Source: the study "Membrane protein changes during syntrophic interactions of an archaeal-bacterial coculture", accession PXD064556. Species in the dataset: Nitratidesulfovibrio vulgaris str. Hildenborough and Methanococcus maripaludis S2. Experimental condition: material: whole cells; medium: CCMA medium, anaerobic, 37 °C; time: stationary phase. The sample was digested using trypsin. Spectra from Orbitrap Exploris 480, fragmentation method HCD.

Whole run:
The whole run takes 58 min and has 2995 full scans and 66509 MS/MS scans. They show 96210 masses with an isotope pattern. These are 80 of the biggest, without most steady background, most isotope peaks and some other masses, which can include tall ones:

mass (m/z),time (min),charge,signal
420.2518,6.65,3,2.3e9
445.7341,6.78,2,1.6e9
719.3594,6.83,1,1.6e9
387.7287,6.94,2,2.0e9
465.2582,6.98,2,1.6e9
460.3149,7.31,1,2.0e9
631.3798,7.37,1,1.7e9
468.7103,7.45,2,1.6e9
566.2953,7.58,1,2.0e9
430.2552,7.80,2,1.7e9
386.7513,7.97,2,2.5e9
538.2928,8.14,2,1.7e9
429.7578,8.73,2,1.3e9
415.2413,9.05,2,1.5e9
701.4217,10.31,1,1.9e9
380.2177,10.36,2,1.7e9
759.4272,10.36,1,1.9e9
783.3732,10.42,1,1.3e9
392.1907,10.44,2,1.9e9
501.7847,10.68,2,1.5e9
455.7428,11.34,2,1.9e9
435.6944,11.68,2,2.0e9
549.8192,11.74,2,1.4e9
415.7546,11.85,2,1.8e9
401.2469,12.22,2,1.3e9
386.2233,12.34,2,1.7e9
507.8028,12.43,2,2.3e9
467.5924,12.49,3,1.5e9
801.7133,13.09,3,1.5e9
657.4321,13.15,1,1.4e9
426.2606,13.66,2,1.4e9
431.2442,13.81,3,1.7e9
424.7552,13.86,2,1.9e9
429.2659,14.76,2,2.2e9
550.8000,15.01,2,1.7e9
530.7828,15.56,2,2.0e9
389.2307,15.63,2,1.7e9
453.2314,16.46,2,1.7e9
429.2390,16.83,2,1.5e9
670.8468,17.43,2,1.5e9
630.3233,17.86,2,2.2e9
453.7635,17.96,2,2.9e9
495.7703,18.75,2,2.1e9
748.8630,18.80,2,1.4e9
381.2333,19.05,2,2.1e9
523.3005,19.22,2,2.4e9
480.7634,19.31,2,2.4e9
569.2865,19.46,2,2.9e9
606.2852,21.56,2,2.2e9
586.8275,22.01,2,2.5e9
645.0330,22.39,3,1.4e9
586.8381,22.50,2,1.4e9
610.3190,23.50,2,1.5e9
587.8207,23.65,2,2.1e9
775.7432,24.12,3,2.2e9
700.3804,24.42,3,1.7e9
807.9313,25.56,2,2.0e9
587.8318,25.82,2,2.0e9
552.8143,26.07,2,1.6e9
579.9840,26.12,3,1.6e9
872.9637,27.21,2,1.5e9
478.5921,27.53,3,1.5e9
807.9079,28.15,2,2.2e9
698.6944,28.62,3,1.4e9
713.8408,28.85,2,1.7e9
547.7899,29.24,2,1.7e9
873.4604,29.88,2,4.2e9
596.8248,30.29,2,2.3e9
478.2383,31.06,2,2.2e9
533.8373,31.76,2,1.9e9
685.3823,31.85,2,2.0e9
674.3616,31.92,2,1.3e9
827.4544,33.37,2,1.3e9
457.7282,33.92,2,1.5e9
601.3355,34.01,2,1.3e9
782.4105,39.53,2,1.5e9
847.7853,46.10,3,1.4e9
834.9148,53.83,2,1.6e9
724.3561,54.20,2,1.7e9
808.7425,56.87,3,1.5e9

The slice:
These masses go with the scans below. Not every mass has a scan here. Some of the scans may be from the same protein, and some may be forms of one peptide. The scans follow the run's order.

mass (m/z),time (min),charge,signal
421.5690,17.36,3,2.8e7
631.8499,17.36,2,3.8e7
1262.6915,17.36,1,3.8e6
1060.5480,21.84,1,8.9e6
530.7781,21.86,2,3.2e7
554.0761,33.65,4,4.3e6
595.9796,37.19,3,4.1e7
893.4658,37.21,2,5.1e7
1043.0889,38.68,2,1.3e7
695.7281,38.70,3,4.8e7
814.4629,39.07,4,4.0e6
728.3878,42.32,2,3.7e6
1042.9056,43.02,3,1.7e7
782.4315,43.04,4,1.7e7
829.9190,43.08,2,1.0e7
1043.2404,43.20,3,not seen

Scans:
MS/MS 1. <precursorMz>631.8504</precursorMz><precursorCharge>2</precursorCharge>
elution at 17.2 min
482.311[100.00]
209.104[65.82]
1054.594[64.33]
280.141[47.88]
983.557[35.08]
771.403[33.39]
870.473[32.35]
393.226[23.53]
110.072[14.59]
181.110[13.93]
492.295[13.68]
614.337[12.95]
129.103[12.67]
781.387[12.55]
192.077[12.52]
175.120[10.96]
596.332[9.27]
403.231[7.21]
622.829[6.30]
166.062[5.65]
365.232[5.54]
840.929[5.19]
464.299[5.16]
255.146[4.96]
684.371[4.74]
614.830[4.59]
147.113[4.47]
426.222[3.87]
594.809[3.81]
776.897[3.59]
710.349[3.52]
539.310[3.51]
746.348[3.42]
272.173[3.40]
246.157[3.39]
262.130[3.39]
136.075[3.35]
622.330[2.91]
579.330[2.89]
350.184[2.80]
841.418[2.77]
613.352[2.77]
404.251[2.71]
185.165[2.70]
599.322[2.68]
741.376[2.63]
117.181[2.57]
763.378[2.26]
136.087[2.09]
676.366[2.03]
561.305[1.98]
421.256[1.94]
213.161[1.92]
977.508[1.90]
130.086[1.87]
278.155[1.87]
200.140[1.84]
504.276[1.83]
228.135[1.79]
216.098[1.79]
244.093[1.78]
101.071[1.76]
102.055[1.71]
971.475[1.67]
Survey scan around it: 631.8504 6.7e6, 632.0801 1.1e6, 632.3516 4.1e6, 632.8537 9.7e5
Best candidate: AHALVSSDPLPR - 0.99
Protein: Amino acid ABC transporter, periplasmic amino acid-binding protein (DVU_0675, Q72EA3, Nitratidesulfovibrio vulgaris)
Interpreted peaks: 110.072 -> H immonium; 175.120 -> y1; 181.110 -> a2; 185.165 -> int. LV-CO; 209.104 -> b2; 213.161 -> int. LV; 255.146 -> y2-NH3; 262.130 -> b3-H2O; 272.173 -> y2; 280.141 -> b3; 365.232 -> a4; 393.226 -> b4; 421.256 -> int. HALV; 464.299 -> y4-H2O; 482.311 -> y4; 492.295 -> b5; 579.330 -> b6; 596.332 -> y11^2; 684.371 -> y6; 763.378 -> b8-H2O; 771.403 -> y7; 781.387 -> b8; 870.473 -> y8; 983.557 -> y9; 1054.594 -> y10

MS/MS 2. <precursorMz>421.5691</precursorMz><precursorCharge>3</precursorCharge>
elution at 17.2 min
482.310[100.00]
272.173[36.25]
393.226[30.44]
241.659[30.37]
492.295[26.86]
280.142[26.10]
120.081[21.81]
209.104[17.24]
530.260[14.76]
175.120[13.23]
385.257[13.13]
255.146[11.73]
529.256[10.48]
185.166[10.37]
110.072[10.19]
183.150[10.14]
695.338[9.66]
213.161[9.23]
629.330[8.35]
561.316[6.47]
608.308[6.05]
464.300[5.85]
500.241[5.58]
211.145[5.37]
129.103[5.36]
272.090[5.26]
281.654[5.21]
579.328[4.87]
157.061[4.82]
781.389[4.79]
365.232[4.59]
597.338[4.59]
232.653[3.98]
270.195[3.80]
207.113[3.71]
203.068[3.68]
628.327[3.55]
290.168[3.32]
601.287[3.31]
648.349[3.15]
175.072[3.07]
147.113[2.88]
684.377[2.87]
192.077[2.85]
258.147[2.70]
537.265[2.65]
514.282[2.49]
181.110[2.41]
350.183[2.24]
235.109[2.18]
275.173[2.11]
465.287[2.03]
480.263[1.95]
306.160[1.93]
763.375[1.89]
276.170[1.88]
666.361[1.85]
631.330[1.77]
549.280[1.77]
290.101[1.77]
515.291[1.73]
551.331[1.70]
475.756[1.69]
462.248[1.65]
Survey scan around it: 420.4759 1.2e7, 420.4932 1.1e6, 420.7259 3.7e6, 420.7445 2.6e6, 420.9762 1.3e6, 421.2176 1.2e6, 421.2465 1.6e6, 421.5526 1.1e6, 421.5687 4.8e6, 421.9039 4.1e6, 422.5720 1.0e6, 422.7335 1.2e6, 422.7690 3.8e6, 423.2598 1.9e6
The same neutral mass as scan 1, in a different charge state and at about the same time. Recurring here: that scan's b4, b5, b6, b8, y1, y2, y4 and y6.
Best candidate: AHALVSSDPLPR - 0.99
Protein: Amino acid ABC transporter, periplasmic amino acid-binding protein (DVU_0675, Q72EA3, Nitratidesulfovibrio vulgaris)
Interpreted peaks: 110.072 -> H immonium; 157.061 -> int. SS-H2O; 175.072 -> int. SS; 175.120 -> y1; 181.110 -> a2; 183.150 -> int. PL-CO; 185.166 -> int. LV-CO; 203.068 -> int. SD; 209.104 -> b2; 211.145 -> int. PL; 213.161 -> int. LV; 241.659 -> y4^2; 255.146 -> y2-NH3; 272.090 -> int. SSD-H2O; 272.173 -> y2; 280.142 -> b3; 290.101 -> int. SSD; 290.168 -> b6^2; 365.232 -> a4; 385.257 -> y3; 393.226 -> b4; 464.300 -> y4-H2O; 465.287 -> y4-NH3; 482.310 -> y4; 492.295 -> b5; 551.331 -> a6; 561.316 -> b6-H2O; 579.328 -> b6; 597.338 -> y5; 648.349 -> b7-H2O; 666.361 -> b7; 684.377 -> y6; 763.375 -> b8-H2O; 781.389 -> b8

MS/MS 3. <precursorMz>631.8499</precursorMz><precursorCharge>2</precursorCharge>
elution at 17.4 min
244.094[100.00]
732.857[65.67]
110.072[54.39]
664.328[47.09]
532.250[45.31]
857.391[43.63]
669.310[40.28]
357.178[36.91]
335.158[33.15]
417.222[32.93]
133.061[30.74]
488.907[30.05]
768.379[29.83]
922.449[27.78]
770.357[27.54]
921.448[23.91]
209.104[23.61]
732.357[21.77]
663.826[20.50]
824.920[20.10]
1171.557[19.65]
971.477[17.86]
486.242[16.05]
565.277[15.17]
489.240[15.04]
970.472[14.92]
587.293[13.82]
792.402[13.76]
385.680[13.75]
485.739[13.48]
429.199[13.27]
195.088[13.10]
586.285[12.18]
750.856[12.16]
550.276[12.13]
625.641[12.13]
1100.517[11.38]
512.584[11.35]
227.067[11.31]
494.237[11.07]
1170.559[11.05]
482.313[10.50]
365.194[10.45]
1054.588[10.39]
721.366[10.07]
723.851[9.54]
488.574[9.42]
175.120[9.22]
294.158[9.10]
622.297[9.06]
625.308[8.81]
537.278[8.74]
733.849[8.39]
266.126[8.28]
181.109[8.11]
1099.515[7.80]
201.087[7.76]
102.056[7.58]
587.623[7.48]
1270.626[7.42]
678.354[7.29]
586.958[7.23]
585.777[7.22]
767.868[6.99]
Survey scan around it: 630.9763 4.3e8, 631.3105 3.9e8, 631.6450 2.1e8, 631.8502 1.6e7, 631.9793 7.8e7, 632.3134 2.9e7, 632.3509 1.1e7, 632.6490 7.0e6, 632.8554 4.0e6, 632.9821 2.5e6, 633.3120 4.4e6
Best candidate: AHALVSSDPLPR - 0.45 or anything else - 0.55
Protein: Amino acid ABC transporter, periplasmic amino acid-binding protein (DVU_0675, Q72EA3, Nitratidesulfovibrio vulgaris), if the peptide is right
Interpreted peaks: 110.072 -> H immonium; 175.120 -> y1; 181.109 -> a2; 209.104 -> b2; 482.313 -> y4; 1054.588 -> y10
Likely also present: DQLAHGVAELSTHDNQR, 3+, precursor 630.98. Ions: 244.094 -> b2; 357.178 -> b3; 417.222 -> y3; 532.250 -> y4; 622.297 -> b6; 669.310 -> y5; 721.366 -> b7; 770.357 -> y6; 792.402 -> b8; 857.391 -> y7; 921.448 -> b9; 970.472 -> y8; 1099.515 -> y9

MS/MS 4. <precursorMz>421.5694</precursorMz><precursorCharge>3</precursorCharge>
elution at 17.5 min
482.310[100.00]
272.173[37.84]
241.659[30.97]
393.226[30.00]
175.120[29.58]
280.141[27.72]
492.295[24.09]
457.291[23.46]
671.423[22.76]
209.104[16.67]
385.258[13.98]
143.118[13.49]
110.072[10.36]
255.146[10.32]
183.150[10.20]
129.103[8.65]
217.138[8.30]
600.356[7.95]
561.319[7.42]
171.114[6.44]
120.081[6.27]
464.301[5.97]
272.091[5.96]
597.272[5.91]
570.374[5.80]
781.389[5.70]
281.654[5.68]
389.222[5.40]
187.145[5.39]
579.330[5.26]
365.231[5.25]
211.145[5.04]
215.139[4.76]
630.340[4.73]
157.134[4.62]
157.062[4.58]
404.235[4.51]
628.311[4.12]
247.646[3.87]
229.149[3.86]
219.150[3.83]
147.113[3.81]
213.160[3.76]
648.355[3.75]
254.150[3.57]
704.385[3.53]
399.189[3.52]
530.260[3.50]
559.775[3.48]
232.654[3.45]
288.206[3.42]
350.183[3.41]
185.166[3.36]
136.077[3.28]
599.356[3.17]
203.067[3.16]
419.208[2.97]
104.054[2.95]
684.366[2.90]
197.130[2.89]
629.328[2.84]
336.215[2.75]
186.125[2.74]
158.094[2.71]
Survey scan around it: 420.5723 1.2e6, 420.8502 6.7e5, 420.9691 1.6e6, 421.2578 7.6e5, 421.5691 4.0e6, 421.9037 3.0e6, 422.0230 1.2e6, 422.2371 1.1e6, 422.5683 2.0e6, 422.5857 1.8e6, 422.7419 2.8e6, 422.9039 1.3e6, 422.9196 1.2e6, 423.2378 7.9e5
Same neutral mass as scan 1, at another charge and at about the same time. Recurring here: scan 1's b4, b5, b6, b8, y1, y2, y4 and y6.
Best candidate: AHALVSSDPLPR - 0.99
Protein: Amino acid ABC transporter, periplasmic amino acid-binding protein (DVU_0675, Q72EA3, Nitratidesulfovibrio vulgaris)
Interpreted peaks: 110.072 -> H immonium; 158.094 -> y1-NH3; 175.120 -> y1; 183.150 -> int. PL-CO; 185.166 -> int. LV-CO; 203.067 -> int. SD; 209.104 -> b2; 211.145 -> int. PL; 213.160 -> int. LV; 241.659 -> y4^2; 255.146 -> y2-NH3; 272.173 -> y2; 280.141 -> b3; 365.231 -> a4; 385.258 -> y3; 393.226 -> b4; 464.301 -> y4-H2O; 482.310 -> y4; 492.295 -> b5; 561.319 -> b6-H2O; 579.330 -> b6; 648.355 -> b7-H2O; 684.366 -> y6; 781.389 -> b8

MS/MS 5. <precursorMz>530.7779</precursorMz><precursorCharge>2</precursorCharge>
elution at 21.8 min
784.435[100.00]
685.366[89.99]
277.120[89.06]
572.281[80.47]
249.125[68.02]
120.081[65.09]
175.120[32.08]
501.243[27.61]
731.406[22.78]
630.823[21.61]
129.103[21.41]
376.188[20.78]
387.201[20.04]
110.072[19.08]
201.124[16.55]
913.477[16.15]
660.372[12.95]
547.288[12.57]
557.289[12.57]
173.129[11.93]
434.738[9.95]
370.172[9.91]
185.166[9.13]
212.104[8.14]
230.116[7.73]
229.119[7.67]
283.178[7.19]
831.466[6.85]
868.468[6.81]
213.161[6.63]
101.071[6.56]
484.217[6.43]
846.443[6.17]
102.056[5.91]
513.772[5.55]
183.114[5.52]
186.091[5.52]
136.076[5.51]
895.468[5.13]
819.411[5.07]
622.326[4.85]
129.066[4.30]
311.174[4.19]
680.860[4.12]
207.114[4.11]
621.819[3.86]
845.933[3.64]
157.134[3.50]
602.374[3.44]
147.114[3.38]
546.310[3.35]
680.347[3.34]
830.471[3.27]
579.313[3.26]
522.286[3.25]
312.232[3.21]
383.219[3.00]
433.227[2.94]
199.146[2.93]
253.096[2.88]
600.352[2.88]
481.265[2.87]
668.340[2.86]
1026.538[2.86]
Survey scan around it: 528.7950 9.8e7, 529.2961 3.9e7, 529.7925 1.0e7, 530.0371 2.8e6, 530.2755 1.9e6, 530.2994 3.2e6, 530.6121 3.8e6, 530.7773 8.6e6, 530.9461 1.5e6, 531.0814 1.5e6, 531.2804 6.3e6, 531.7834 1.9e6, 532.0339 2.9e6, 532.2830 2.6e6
Best candidate: FEVLANPDR - 0.99
Protein: Amino acid ABC transporter, periplasmic amino acid-binding protein (DVU_0675, Q72EA3, Nitratidesulfovibrio vulgaris)
Interpreted peaks: 102.056 -> E immonium; 120.081 -> F immonium; 175.120 -> y1; 185.166 -> int. VL-CO; 201.124 -> int. EV-CO; 212.104 -> int. NP; 213.161 -> int. VL; 229.119 -> int. EV; 249.125 -> a2; 277.120 -> b2; 370.172 -> y3-NH3; 376.188 -> b3; 387.201 -> y3; 484.217 -> y4-NH3; 501.243 -> y4; 572.281 -> y5; 668.340 -> y6-NH3; 685.366 -> y6; 784.435 -> y7; 895.468 -> y8-H2O; 913.477 -> y8

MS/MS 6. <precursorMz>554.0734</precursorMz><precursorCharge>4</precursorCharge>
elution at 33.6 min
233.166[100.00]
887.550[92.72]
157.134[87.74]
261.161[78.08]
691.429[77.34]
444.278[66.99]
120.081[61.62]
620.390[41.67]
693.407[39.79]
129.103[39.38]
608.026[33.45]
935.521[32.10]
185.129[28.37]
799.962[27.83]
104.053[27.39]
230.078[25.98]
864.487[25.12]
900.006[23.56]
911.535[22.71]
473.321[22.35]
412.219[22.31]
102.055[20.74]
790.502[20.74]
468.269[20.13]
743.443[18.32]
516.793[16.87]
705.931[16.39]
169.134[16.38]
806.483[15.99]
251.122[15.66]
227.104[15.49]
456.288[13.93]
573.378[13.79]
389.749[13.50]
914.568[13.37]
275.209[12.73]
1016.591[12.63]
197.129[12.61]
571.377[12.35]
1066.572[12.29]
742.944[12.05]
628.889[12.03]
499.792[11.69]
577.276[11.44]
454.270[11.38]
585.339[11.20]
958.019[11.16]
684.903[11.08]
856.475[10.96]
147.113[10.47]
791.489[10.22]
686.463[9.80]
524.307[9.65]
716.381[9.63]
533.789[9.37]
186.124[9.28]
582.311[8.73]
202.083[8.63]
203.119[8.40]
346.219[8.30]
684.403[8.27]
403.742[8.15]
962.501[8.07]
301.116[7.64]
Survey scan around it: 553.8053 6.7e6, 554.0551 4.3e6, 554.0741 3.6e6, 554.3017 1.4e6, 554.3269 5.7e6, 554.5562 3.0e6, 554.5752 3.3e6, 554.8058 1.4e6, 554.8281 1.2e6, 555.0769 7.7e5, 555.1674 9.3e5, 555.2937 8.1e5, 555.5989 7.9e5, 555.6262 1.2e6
Best candidate: LFMPEGKPLALEPVAFAVRK - 0.99
Protein: Amino acid ABC transporter, periplasmic amino acid-binding protein (DVU_0675, Q72EA3, Nitratidesulfovibrio vulgaris)
Interpreted peaks: 102.055 -> E immonium; 104.053 -> M immonium; 120.081 -> F immonium; 129.103 -> y1-H2O; 147.113 -> y1; 157.134 -> int. LA-CO; 169.134 -> int. PV-CO; 185.129 -> int. LA; 186.124 -> int. GK; 197.129 -> int. PV; 227.104 -> int. PE; 233.166 -> a2; 261.161 -> b2; 346.219 -> y6^2; 412.219 -> int. PEGK; 444.278 -> y8^2; 473.321 -> y4; 499.792 -> y9-H2O^2; 524.307 -> int. PLALE; 533.789 -> b10-H2O^2; 585.339 -> int. PVAFAV; 608.026 -> y17^3; 620.390 -> y5; 691.429 -> y6; 705.931 -> y13^2; 790.502 -> y7; 887.550 -> y8; 911.535 -> y17^2; 1016.591 -> y9; 1066.572 -> b10-H2O

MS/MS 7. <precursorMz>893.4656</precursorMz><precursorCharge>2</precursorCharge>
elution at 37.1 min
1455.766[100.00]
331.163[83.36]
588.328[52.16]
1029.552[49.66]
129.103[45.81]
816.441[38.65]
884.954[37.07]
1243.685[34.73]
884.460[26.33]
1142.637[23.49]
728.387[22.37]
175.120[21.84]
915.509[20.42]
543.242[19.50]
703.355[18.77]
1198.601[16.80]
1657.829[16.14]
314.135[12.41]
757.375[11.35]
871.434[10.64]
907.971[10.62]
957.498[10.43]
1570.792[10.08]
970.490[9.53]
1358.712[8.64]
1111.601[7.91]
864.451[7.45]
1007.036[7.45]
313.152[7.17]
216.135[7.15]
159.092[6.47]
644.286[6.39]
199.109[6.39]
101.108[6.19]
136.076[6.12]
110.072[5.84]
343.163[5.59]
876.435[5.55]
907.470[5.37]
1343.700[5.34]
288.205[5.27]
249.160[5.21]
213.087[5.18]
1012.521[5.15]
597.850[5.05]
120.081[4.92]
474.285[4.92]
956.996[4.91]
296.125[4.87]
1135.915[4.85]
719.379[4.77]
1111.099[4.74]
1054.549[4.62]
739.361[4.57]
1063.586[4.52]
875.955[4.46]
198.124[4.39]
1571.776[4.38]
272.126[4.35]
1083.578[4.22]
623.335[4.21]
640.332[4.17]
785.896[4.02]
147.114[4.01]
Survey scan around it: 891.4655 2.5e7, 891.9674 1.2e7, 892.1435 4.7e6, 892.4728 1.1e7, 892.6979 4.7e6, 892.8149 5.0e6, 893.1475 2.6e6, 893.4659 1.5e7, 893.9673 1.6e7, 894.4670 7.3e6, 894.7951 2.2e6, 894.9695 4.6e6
Best candidate: KSDPDTLNVLDNWIR - 0.99
Protein: Amino acid ABC transporter, periplasmic amino acid-binding protein (DVU_0675, Q72EA3, Nitratidesulfovibrio vulgaris)
Interpreted peaks: 101.108 -> a1; 159.092 -> W immonium; 175.120 -> y1; 198.124 -> b2-H2O; 199.109 -> b2-NH3; 213.087 -> int. DP; 216.135 -> b2; 288.205 -> y2; 313.152 -> b3-H2O; 314.135 -> b3-NH3; 331.163 -> b3; 343.163 -> int. LDN; 474.285 -> y3; 543.242 -> b5; 588.328 -> y4; 640.332 -> int. PDTLNV; 644.286 -> b6; 703.355 -> y5; 719.379 -> y12-H2O^2; 728.387 -> y12^2; 739.361 -> b7-H2O; 757.375 -> b7; 785.896 -> y13^2; 816.441 -> y6; 884.460 -> p-H2O^2; 884.954 -> p-NH3^2; 915.509 -> y7; 970.490 -> b9; 1012.521 -> y8-NH3; 1029.552 -> y8; 1083.578 -> b10; 1142.637 -> y9; 1198.601 -> b11; 1243.685 -> y10; 1358.712 -> y11; 1455.766 -> y12; 1570.792 -> y13; 1657.829 -> y14

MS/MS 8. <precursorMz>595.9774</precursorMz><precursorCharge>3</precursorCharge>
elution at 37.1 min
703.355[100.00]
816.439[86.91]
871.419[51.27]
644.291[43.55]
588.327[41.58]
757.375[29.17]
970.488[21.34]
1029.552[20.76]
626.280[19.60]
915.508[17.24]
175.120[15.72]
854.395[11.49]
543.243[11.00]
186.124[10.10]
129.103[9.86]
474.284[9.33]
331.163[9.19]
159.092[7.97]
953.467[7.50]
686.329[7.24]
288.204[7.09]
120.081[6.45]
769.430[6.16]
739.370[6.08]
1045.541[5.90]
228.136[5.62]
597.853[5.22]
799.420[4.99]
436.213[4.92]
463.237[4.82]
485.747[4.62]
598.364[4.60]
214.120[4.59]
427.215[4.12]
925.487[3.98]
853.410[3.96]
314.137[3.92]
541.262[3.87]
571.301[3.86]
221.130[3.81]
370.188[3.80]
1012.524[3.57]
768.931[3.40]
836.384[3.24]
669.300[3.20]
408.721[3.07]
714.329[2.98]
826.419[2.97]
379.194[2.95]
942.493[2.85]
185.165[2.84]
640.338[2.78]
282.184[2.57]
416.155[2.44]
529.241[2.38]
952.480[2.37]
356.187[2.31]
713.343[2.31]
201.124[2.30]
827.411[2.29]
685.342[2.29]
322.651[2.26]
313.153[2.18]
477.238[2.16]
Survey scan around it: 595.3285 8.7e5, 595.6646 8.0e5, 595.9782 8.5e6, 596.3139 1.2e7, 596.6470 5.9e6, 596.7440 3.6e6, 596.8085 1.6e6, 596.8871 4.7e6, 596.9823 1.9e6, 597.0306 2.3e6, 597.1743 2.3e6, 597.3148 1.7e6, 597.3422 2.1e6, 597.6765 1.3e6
The same neutral mass as scan 7, at another charge and at about the same time. Shared peaks include that scan's y1, y2, y3, y4, y5, y6, y7 and y8.
Best candidate: KSDPDTLNVLDNWIR - 0.99
Protein: Amino acid ABC transporter, periplasmic amino acid-binding protein (DVU_0675, Q72EA3, Nitratidesulfovibrio vulgaris)
Interpreted peaks: 159.092 -> W immonium; 175.120 -> y1; 186.124 -> int. NV-CO; 214.120 -> int. NV; 228.136 -> int. LN; 288.204 -> y2; 313.153 -> b3-H2O; 314.137 -> b3-NH3; 322.651 -> b6^2; 331.163 -> b3; 370.188 -> b7-H2O^2; 379.194 -> b7^2; 408.721 -> y6^2; 416.155 -> int. DNW; 436.213 -> b8^2; 474.284 -> y3; 477.238 -> b9-NH3^2; 485.747 -> b9^2; 529.241 -> int. LDNW; 541.262 -> int. PDTLN; 543.243 -> b5; 571.301 -> y4-NH3; 588.327 -> y4; 626.280 -> b6-H2O; 644.291 -> b6; 685.342 -> y5-H2O; 686.329 -> y5-NH3; 703.355 -> y5; 739.370 -> b7-H2O; 757.375 -> b7; 799.420 -> y6-NH3; 816.439 -> y6; 853.410 -> b8-H2O; 854.395 -> b8-NH3; 871.419 -> b8; 915.508 -> y7; 942.493 -> a9; 952.480 -> b9-H2O; 953.467 -> b9-NH3; 970.488 -> b9; 1012.524 -> y8-NH3; 1029.552 -> y8

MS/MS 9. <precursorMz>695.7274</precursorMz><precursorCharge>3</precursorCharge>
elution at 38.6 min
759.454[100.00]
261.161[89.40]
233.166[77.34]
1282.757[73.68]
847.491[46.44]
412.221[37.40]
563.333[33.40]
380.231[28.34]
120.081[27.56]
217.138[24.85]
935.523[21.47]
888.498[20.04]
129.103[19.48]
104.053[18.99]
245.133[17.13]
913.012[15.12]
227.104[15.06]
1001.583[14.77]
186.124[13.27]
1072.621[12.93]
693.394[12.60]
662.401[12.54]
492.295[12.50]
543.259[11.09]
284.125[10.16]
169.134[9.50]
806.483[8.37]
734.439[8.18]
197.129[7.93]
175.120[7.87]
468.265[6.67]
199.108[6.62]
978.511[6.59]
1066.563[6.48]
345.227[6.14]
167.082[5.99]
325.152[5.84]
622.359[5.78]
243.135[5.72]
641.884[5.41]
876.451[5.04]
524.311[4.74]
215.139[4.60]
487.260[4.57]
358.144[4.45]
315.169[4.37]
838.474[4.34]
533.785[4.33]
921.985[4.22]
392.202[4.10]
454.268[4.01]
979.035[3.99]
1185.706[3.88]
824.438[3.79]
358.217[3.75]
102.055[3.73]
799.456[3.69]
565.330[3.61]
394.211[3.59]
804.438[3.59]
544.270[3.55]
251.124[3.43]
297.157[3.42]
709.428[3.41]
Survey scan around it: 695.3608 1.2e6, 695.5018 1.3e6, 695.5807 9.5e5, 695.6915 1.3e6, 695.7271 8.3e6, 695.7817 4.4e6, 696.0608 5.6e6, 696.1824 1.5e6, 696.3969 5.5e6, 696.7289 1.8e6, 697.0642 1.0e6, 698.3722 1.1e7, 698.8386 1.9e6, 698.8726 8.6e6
Against scan 6, the neutral mass is about 128.10 Da lighter. Recurring here: that scan's b2. Moved by the same mass: that scan's y4 to 345.227 (y3 here), y5 to 492.295 (y4 here), y6 to 563.333 (y5 here), y7 to 662.401 (y6 here), y8 to 759.454 (y7 here).
Best candidate: LFMPEGKPLALEPVAFAVR - 0.99
Protein: Amino acid ABC transporter, periplasmic amino acid-binding protein (DVU_0675, Q72EA3, Nitratidesulfovibrio vulgaris)
Interpreted peaks: 102.055 -> E immonium; 104.053 -> M immonium; 120.081 -> F immonium; 169.134 -> int. PV-CO; 175.120 -> y1; 186.124 -> int. GK; 197.129 -> int. PV; 199.108 -> int. PE-CO; 215.139 -> int. LE-CO; 227.104 -> int. PE; 233.166 -> a2; 243.135 -> int. LE; 261.161 -> b2; 284.125 -> int. PEG; 297.157 -> int. EGK-H2O; 315.169 -> int. EGK; 345.227 -> y3; 358.144 -> int. MPE; 380.231 -> y7^2; 392.202 -> b3; 412.221 -> int. PEGK; 492.295 -> y4; 524.311 -> int. PLALE; 563.333 -> y5; 565.330 -> y16^3; 622.359 -> int. PEGKPL; 641.884 -> y12^2; 662.401 -> y6; 734.439 -> y14^2; 759.454 -> y7; 847.491 -> y16^2; 888.498 -> y8; 913.012 -> y17^2; 1001.583 -> y9; 1072.621 -> y10; 1185.706 -> y11; 1282.757 -> y12

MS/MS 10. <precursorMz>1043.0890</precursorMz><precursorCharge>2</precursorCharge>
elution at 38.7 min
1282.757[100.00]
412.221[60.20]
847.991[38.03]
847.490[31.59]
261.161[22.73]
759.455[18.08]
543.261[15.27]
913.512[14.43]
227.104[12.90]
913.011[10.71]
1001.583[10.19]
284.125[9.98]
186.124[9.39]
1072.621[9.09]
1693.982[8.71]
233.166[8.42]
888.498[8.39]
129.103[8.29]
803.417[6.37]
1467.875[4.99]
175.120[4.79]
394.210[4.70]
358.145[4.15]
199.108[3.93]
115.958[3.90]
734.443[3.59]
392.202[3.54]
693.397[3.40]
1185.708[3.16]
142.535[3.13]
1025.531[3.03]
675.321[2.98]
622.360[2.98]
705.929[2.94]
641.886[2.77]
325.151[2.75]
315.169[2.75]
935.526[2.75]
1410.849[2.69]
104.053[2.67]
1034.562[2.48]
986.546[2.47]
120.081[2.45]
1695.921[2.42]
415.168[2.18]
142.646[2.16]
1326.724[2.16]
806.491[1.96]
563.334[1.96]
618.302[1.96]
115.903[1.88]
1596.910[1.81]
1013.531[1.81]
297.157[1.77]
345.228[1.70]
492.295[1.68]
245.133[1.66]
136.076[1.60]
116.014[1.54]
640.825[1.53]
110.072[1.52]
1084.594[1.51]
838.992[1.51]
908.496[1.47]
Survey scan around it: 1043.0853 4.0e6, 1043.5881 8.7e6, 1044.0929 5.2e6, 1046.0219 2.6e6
Same neutral mass as scan 9, at another charge and at about the same time. Shared peaks include that scan's y9, y10, y11, y12, y12^2, y14^2, y16^2 and y17^2.
Best candidate: LFMPEGKPLALEPVAFAVR - 0.99
Protein: Amino acid ABC transporter, periplasmic amino acid-binding protein (DVU_0675, Q72EA3, Nitratidesulfovibrio vulgaris)
Interpreted peaks: 104.053 -> M immonium; 120.081 -> F immonium; 175.120 -> y1; 186.124 -> int. GK; 199.108 -> int. PE-CO; 227.104 -> int. PE; 233.166 -> a2; 261.161 -> b2; 284.125 -> int. PEG; 297.157 -> int. EGK-H2O; 315.169 -> int. EGK; 345.228 -> y3; 358.145 -> int. MPE; 392.202 -> b3; 412.221 -> int. PEGK; 415.168 -> int. MPEG; 492.295 -> y4; 563.334 -> y5; 618.302 -> b5; 622.360 -> int. PEGKPL; 641.886 -> y12^2; 675.321 -> b6; 705.929 -> y13^2; 734.443 -> y14^2; 759.455 -> y7; 803.417 -> b7; 847.490 -> y16^2; 847.991 -> y16^2 M+1; 888.498 -> y8; 913.011 -> y17^2; 913.512 -> y17^2 M+1; 986.546 -> y18^2; 1001.583 -> y9; 1072.621 -> y10; 1084.594 -> b10; 1185.708 -> y11; 1282.757 -> y12; 1326.724 -> b12; 1410.849 -> y13; 1467.875 -> y14; 1596.910 -> y15; 1693.982 -> y16

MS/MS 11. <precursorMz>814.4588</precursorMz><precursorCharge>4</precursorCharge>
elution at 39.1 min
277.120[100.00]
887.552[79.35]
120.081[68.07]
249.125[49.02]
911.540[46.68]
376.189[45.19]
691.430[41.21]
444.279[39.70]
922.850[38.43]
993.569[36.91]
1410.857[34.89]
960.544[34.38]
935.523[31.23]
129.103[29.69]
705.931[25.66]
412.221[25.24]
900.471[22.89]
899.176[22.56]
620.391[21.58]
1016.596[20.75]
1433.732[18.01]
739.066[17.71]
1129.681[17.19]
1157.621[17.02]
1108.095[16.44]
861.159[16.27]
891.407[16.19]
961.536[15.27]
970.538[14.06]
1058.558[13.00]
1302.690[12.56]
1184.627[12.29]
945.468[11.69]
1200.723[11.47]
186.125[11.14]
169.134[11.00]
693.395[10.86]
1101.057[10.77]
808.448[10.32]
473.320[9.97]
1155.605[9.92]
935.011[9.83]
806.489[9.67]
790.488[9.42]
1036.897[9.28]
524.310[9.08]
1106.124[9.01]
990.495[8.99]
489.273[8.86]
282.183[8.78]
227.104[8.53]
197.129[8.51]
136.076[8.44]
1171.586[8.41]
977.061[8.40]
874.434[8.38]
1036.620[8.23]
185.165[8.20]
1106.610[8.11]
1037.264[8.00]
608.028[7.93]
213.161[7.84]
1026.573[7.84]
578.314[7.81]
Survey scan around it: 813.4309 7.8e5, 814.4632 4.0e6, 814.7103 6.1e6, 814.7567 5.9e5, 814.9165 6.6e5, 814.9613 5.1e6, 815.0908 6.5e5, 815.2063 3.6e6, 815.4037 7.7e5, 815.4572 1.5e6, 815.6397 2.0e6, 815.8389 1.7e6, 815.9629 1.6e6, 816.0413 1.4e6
Against scan 6, this peptide measures about 1041.54 Da heavier. The peaks in common include that scan's y5, y6, y8, y8^2, y9, y13^2, y17^2 and y17^3. Moved by the same mass: that scan's b2 to 1302.690 (b11 here).
Best candidate: FEVLANPDRLFMPEGKPLALEPVAFAVRK - 0.99
Protein: Amino acid ABC transporter, periplasmic amino acid-binding protein (DVU_0675, Q72EA3, Nitratidesulfovibrio vulgaris)
Interpreted peaks: 120.081 -> F immonium; 129.103 -> y1-H2O; 169.134 -> int. PV-CO; 185.165 -> int. VL-CO; 186.125 -> int. GK; 197.129 -> int. PV; 213.161 -> int. VL; 227.104 -> int. PE; 249.125 -> a2; 277.120 -> b2; 282.183 -> int. PLA; 376.189 -> b3; 412.221 -> int. PEGK; 444.279 -> y8^2; 473.320 -> y4; 489.273 -> b4; 524.310 -> int. PLALE; 578.314 -> b10^2; 608.028 -> y17^3; 620.391 -> y5; 691.430 -> y6; 705.931 -> y13^2; 861.159 -> y23^3; 887.552 -> y8; 899.176 -> y24^3; 911.540 -> y17^2; 922.850 -> y25^3; 960.544 -> y26^3; 977.061 -> y18^2; 993.569 -> y27^3; 1016.596 -> y9; 1036.897 -> b28^3; 1129.681 -> y10; 1184.627 -> b21^2; 1200.723 -> y11; 1302.690 -> b11; 1410.857 -> y13; 1433.732 -> b12

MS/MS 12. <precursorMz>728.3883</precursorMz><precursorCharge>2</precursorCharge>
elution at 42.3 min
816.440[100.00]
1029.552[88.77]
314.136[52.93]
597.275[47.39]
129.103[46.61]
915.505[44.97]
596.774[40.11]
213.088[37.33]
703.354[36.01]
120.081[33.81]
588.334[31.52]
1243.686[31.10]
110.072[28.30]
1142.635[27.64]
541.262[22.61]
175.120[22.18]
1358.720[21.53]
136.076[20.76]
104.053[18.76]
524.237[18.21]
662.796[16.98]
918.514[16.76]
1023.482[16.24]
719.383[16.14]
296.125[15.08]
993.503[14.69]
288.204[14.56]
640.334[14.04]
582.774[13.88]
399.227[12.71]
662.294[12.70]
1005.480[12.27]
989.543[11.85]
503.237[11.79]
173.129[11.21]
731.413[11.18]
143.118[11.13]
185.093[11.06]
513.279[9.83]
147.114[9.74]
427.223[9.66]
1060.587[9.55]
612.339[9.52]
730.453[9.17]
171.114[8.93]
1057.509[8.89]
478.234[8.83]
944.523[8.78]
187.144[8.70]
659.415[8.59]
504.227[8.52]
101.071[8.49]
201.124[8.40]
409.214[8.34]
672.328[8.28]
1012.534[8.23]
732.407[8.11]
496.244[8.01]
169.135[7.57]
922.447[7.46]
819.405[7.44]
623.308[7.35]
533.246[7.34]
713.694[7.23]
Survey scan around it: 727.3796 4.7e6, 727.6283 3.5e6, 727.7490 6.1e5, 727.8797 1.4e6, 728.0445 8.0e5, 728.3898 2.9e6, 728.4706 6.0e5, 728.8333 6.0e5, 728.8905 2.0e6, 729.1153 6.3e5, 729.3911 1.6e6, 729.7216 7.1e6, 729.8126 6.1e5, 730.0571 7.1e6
Compared with scan 8, this peptide measures about 330.15 Da lighter. The peaks in common include scan 8's y1, y2, y4, y5, y6, y7 and y8. Moved by the same mass: that scan's b5 to 213.088 (b2 here), b6 to 314.136 (b3 here), b7 to 427.223 (b4 here), b8 to 541.262 (b5 here), b9 to 640.334 (b6 here).
Best candidate: PDTLNVLDNWIR - 0.99
Protein: Amino acid ABC transporter, periplasmic amino acid-binding protein (DVU_0675, Q72EA3, Nitratidesulfovibrio vulgaris)
Interpreted peaks: 175.120 -> y1; 185.093 -> a2; 213.088 -> b2; 288.204 -> y2; 296.125 -> b3-H2O; 314.136 -> b3; 399.227 -> a4; 409.214 -> b4-H2O; 427.223 -> b4; 524.237 -> b5-NH3; 541.262 -> b5; 588.334 -> y4; 612.339 -> a6; 623.308 -> b6-NH3; 640.334 -> b6; 703.354 -> y5; 719.383 -> p-H2O^2; 816.440 -> y6; 915.505 -> y7; 1012.534 -> y8-NH3; 1029.552 -> y8; 1142.635 -> y9; 1243.686 -> y10; 1358.720 -> y11

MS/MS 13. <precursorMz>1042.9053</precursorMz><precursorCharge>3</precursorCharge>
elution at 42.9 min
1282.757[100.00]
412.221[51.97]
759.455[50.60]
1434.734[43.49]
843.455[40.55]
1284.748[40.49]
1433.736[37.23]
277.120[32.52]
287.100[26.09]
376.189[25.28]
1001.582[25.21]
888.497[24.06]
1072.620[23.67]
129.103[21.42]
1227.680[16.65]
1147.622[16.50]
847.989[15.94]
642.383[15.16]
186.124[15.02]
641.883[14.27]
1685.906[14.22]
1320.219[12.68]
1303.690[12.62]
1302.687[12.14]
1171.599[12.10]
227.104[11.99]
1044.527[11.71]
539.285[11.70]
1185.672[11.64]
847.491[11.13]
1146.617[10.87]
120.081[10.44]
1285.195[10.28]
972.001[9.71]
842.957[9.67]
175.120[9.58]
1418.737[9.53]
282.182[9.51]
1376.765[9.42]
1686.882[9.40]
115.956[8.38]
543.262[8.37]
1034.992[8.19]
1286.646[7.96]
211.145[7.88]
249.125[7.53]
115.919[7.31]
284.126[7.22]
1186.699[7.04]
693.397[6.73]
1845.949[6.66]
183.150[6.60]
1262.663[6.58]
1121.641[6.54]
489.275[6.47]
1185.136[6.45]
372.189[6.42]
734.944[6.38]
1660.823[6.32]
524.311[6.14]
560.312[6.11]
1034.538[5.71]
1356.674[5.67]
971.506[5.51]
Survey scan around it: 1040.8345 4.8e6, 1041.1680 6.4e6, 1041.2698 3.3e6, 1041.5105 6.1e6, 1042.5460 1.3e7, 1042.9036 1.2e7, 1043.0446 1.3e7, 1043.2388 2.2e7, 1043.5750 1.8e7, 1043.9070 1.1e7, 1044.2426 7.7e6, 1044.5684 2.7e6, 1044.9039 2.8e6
Against scan 11, this peptide measures about 128.11 Da lighter. Recurring here: scan 11's b2, b3, b4, b11 and b12. Shifted by that mass: that scan's y8 to 759.455 (y7 here), y9 to 888.497 (y8 here), y10 to 1001.582 (y9 here), y11 to 1072.620 (y10 here), y13 to 1282.757 (y12 here).
Best candidate: FEVLANPDRLFMPEGKPLALEPVAFAVR - 0.90
Protein: Amino acid ABC transporter, periplasmic amino acid-binding protein (DVU_0675, Q72EA3, Nitratidesulfovibrio vulgaris)
Interpreted peaks: 120.081 -> F immonium; 175.120 -> y1; 183.150 -> int. PL-CO; 186.124 -> int. GK; 211.145 -> int. PL; 227.104 -> int. PE; 249.125 -> a2; 277.120 -> b2; 282.182 -> int. PLA; 284.126 -> int. PEG; 376.189 -> b3; 412.221 -> int. PEGK; 489.275 -> b4; 524.311 -> int. PLALE; 560.312 -> b5; 641.883 -> y12^2; 642.383 -> y12^2 M+1; 759.455 -> y7; 847.491 -> y16^2; 847.989 -> y16^2 M+1; 888.497 -> y8; 971.506 -> b17^2; 972.001 -> b17^2 M+1; 1001.582 -> y9; 1072.620 -> y10; 1282.757 -> y12; 1302.687 -> b11; 1303.690 -> b11 M+1; 1418.737 -> b26-NH3^2; 1433.736 -> b12; 1434.734 -> b12 M+1

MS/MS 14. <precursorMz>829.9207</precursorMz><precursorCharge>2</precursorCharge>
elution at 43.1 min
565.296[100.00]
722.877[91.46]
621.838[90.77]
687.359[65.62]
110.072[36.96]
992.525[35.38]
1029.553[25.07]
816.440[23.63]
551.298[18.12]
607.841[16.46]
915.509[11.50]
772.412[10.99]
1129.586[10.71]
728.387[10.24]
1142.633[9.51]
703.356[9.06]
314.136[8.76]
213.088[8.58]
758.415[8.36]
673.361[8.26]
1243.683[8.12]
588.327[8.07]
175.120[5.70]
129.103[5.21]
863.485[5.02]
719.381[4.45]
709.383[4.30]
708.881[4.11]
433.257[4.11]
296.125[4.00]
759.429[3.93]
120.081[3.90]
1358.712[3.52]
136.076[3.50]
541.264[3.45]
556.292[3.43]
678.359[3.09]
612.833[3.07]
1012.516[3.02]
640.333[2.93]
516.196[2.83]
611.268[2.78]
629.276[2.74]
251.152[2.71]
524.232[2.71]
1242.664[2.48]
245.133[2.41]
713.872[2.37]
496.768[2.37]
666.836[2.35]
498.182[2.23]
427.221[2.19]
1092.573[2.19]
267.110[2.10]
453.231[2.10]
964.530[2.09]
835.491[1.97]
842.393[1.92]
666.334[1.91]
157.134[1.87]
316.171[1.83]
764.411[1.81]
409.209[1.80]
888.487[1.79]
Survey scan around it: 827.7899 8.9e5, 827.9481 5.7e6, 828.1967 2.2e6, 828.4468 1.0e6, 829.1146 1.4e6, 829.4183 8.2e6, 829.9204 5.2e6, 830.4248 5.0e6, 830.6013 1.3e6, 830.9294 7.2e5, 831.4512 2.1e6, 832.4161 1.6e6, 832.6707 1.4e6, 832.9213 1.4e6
Best candidate: SDPDTLNVLDNWIR picked at isotope +1 - 0.99
Protein: Amino acid ABC transporter, periplasmic amino acid-binding protein (DVU_0675, Q72EA3, Nitratidesulfovibrio vulgaris)
Interpreted peaks: 175.120 -> y1; 498.182 -> b5-H2O; 516.196 -> b5; 588.327 -> y4; 611.268 -> b6-H2O; 629.276 -> b6; 703.356 -> y5; 719.381 -> y12-H2O^2; 728.387 -> y12^2; 816.440 -> y6; 842.393 -> b8; 915.509 -> y7; 1029.553 -> y8; 1142.633 -> y9; 1243.683 -> y10; 1358.712 -> y11

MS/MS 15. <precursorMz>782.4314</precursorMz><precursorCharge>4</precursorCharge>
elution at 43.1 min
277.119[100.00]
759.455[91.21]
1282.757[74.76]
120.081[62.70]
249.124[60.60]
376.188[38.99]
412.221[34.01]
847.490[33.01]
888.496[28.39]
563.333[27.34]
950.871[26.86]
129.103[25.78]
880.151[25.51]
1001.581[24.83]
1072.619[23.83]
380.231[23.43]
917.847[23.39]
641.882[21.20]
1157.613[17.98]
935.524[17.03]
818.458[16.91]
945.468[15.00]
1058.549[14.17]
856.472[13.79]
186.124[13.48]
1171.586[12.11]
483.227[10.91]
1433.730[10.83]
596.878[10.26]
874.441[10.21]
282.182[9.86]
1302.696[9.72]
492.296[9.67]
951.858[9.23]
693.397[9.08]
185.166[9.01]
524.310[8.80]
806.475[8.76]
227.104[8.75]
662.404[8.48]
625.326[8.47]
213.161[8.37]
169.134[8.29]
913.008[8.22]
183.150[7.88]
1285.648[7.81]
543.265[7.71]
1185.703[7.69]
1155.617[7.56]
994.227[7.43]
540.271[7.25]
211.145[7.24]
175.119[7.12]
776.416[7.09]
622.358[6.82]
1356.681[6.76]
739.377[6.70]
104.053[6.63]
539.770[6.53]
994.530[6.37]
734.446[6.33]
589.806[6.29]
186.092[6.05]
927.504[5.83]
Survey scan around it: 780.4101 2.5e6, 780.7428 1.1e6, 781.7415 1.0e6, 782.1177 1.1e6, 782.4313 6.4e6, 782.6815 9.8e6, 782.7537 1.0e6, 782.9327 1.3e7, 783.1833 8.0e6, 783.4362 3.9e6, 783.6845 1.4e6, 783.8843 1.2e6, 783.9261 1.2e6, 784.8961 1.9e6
The same neutral mass as scan 13, in a different charge state and at about the same time. Recurring here: scan 13's y1, y7, y8, y9, y10, y12, y12^2 and y16^2.
Best candidate: FEVLANPDRLFMPEGKPLALEPVAFAVR - 0.99
Protein: Amino acid ABC transporter, periplasmic amino acid-binding protein (DVU_0675, Q72EA3, Nitratidesulfovibrio vulgaris)
Interpreted peaks: 104.053 -> M immonium; 120.081 -> F immonium; 175.119 -> y1; 183.150 -> int. PL-CO; 185.166 -> int. VL-CO; 186.124 -> int. GK; 211.145 -> int. PL; 213.161 -> int. VL; 227.104 -> int. PE; 249.124 -> a2; 277.119 -> b2; 282.182 -> int. PLA; 376.188 -> b3; 380.231 -> y7^2; 412.221 -> int. PEGK; 492.296 -> y4; 524.310 -> int. PLALE; 563.333 -> y5; 622.358 -> int. PEGKPL; 641.882 -> y12^2; 662.404 -> y6; 734.446 -> y14^2; 759.455 -> y7; 818.458 -> y22^3; 847.490 -> y16^2; 856.472 -> y23^3; 880.151 -> y24^3; 888.496 -> y8; 913.008 -> y17^2; 917.847 -> y25^3; 950.871 -> y26^3; 1001.581 -> y9; 1072.619 -> y10; 1155.617 -> b10; 1185.703 -> y11; 1282.757 -> y12; 1302.696 -> b11; 1433.730 -> b12

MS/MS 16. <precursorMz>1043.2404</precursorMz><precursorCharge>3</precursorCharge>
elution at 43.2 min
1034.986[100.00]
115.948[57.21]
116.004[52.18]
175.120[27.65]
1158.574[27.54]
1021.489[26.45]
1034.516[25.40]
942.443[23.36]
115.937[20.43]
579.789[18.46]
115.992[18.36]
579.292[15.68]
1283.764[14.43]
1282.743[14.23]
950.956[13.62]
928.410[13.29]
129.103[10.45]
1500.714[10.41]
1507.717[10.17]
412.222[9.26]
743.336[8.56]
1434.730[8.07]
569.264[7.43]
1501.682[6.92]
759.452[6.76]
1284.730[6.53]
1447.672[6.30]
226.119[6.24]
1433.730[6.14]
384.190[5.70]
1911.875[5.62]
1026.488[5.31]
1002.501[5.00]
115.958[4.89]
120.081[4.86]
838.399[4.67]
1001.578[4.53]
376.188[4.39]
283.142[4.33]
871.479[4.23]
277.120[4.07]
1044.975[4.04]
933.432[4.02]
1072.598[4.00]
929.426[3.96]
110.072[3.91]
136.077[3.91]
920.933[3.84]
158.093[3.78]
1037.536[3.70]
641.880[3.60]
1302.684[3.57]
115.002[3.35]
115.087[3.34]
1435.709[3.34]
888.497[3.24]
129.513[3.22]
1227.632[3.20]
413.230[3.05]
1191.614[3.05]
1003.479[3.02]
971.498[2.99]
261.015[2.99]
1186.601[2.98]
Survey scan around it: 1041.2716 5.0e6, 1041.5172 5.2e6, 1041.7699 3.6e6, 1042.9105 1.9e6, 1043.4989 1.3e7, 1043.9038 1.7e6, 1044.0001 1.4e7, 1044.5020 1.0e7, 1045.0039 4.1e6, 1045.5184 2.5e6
Best candidate: FEVLANPDRLFMPEGKPLALEPVAFAVR picked at isotope +1 - 0.90
Protein: Amino acid ABC transporter, periplasmic amino acid-binding protein (DVU_0675, Q72EA3, Nitratidesulfovibrio vulgaris)
Interpreted peaks: 120.081 -> F immonium; 158.093 -> y1-NH3; 175.120 -> y1; 277.120 -> b2; 376.188 -> b3; 641.880 -> y12^2; 759.452 -> y7; 871.479 -> y8-NH3; 888.497 -> y8; 971.498 -> b17^2; 1001.578 -> y9; 1282.743 -> y12; 1302.684 -> b11; 1433.730 -> b12; 1434.730 -> b12 M+1

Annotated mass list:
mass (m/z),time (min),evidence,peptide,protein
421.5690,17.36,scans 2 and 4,AHALVSSDPLPR,"Amino acid ABC transporter, periplasmic amino acid-binding protein (Q72EA3)"
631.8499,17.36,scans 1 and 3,AHALVSSDPLPR,"Amino acid ABC transporter, periplasmic amino acid-binding protein (Q72EA3)"
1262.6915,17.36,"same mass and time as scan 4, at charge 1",AHALVSSDPLPR,"Amino acid ABC transporter, periplasmic amino acid-binding protein (Q72EA3)"
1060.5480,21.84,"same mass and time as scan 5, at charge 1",FEVLANPDR,"Amino acid ABC transporter, periplasmic amino acid-binding protein (Q72EA3)"
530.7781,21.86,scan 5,FEVLANPDR,"Amino acid ABC transporter, periplasmic amino acid-binding protein (Q72EA3)"
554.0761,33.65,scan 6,LFMPEGKPLALEPVAFAVRK,"Amino acid ABC transporter, periplasmic amino acid-binding protein (Q72EA3)"
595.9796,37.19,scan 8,KSDPDTLNVLDNWIR,"Amino acid ABC transporter, periplasmic amino acid-binding protein (Q72EA3)"
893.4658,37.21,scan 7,KSDPDTLNVLDNWIR,"Amino acid ABC transporter, periplasmic amino acid-binding protein (Q72EA3)"
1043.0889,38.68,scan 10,LFMPEGKPLALEPVAFAVR,"Amino acid ABC transporter, periplasmic amino acid-binding protein (Q72EA3)"
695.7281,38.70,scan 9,LFMPEGKPLALEPVAFAVR,"Amino acid ABC transporter, periplasmic amino acid-binding protein (Q72EA3)"
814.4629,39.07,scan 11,FEVLANPDRLFMPEGKPLALEPVAFAVRK,"Amino acid ABC transporter, periplasmic amino acid-binding protein (Q72EA3)"
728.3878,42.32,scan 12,PDTLNVLDNWIR,"Amino acid ABC transporter, periplasmic amino acid-binding protein (Q72EA3)"
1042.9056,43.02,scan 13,FEVLANPDRLFMPEGKPLALEPVAFAVR,"Amino acid ABC transporter, periplasmic amino acid-binding protein (Q72EA3)"
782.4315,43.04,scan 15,FEVLANPDRLFMPEGKPLALEPVAFAVR,"Amino acid ABC transporter, periplasmic amino acid-binding protein (Q72EA3)"
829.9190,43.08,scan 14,SDPDTLNVLDNWIR picked at isotope +1,"Amino acid ABC transporter, periplasmic amino acid-binding protein (Q72EA3)"
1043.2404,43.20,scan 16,FEVLANPDRLFMPEGKPLALEPVAFAVR picked at isotope +1,"Amino acid ABC transporter, periplasmic amino acid-binding protein (Q72EA3)"

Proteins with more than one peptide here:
- Scans 1, 2, 4, 5, 6, 7, 8, 9, 10, 11, 12, 13, 14, 15 and 16: 9 peptides of Amino acid ABC transporter, periplasmic amino acid-binding protein (DVU_0675, Q72EA3, Nitratidesulfovibrio vulgaris). These scans cover residues 193-247 of its 273 residues. Scan 3 may belong here too.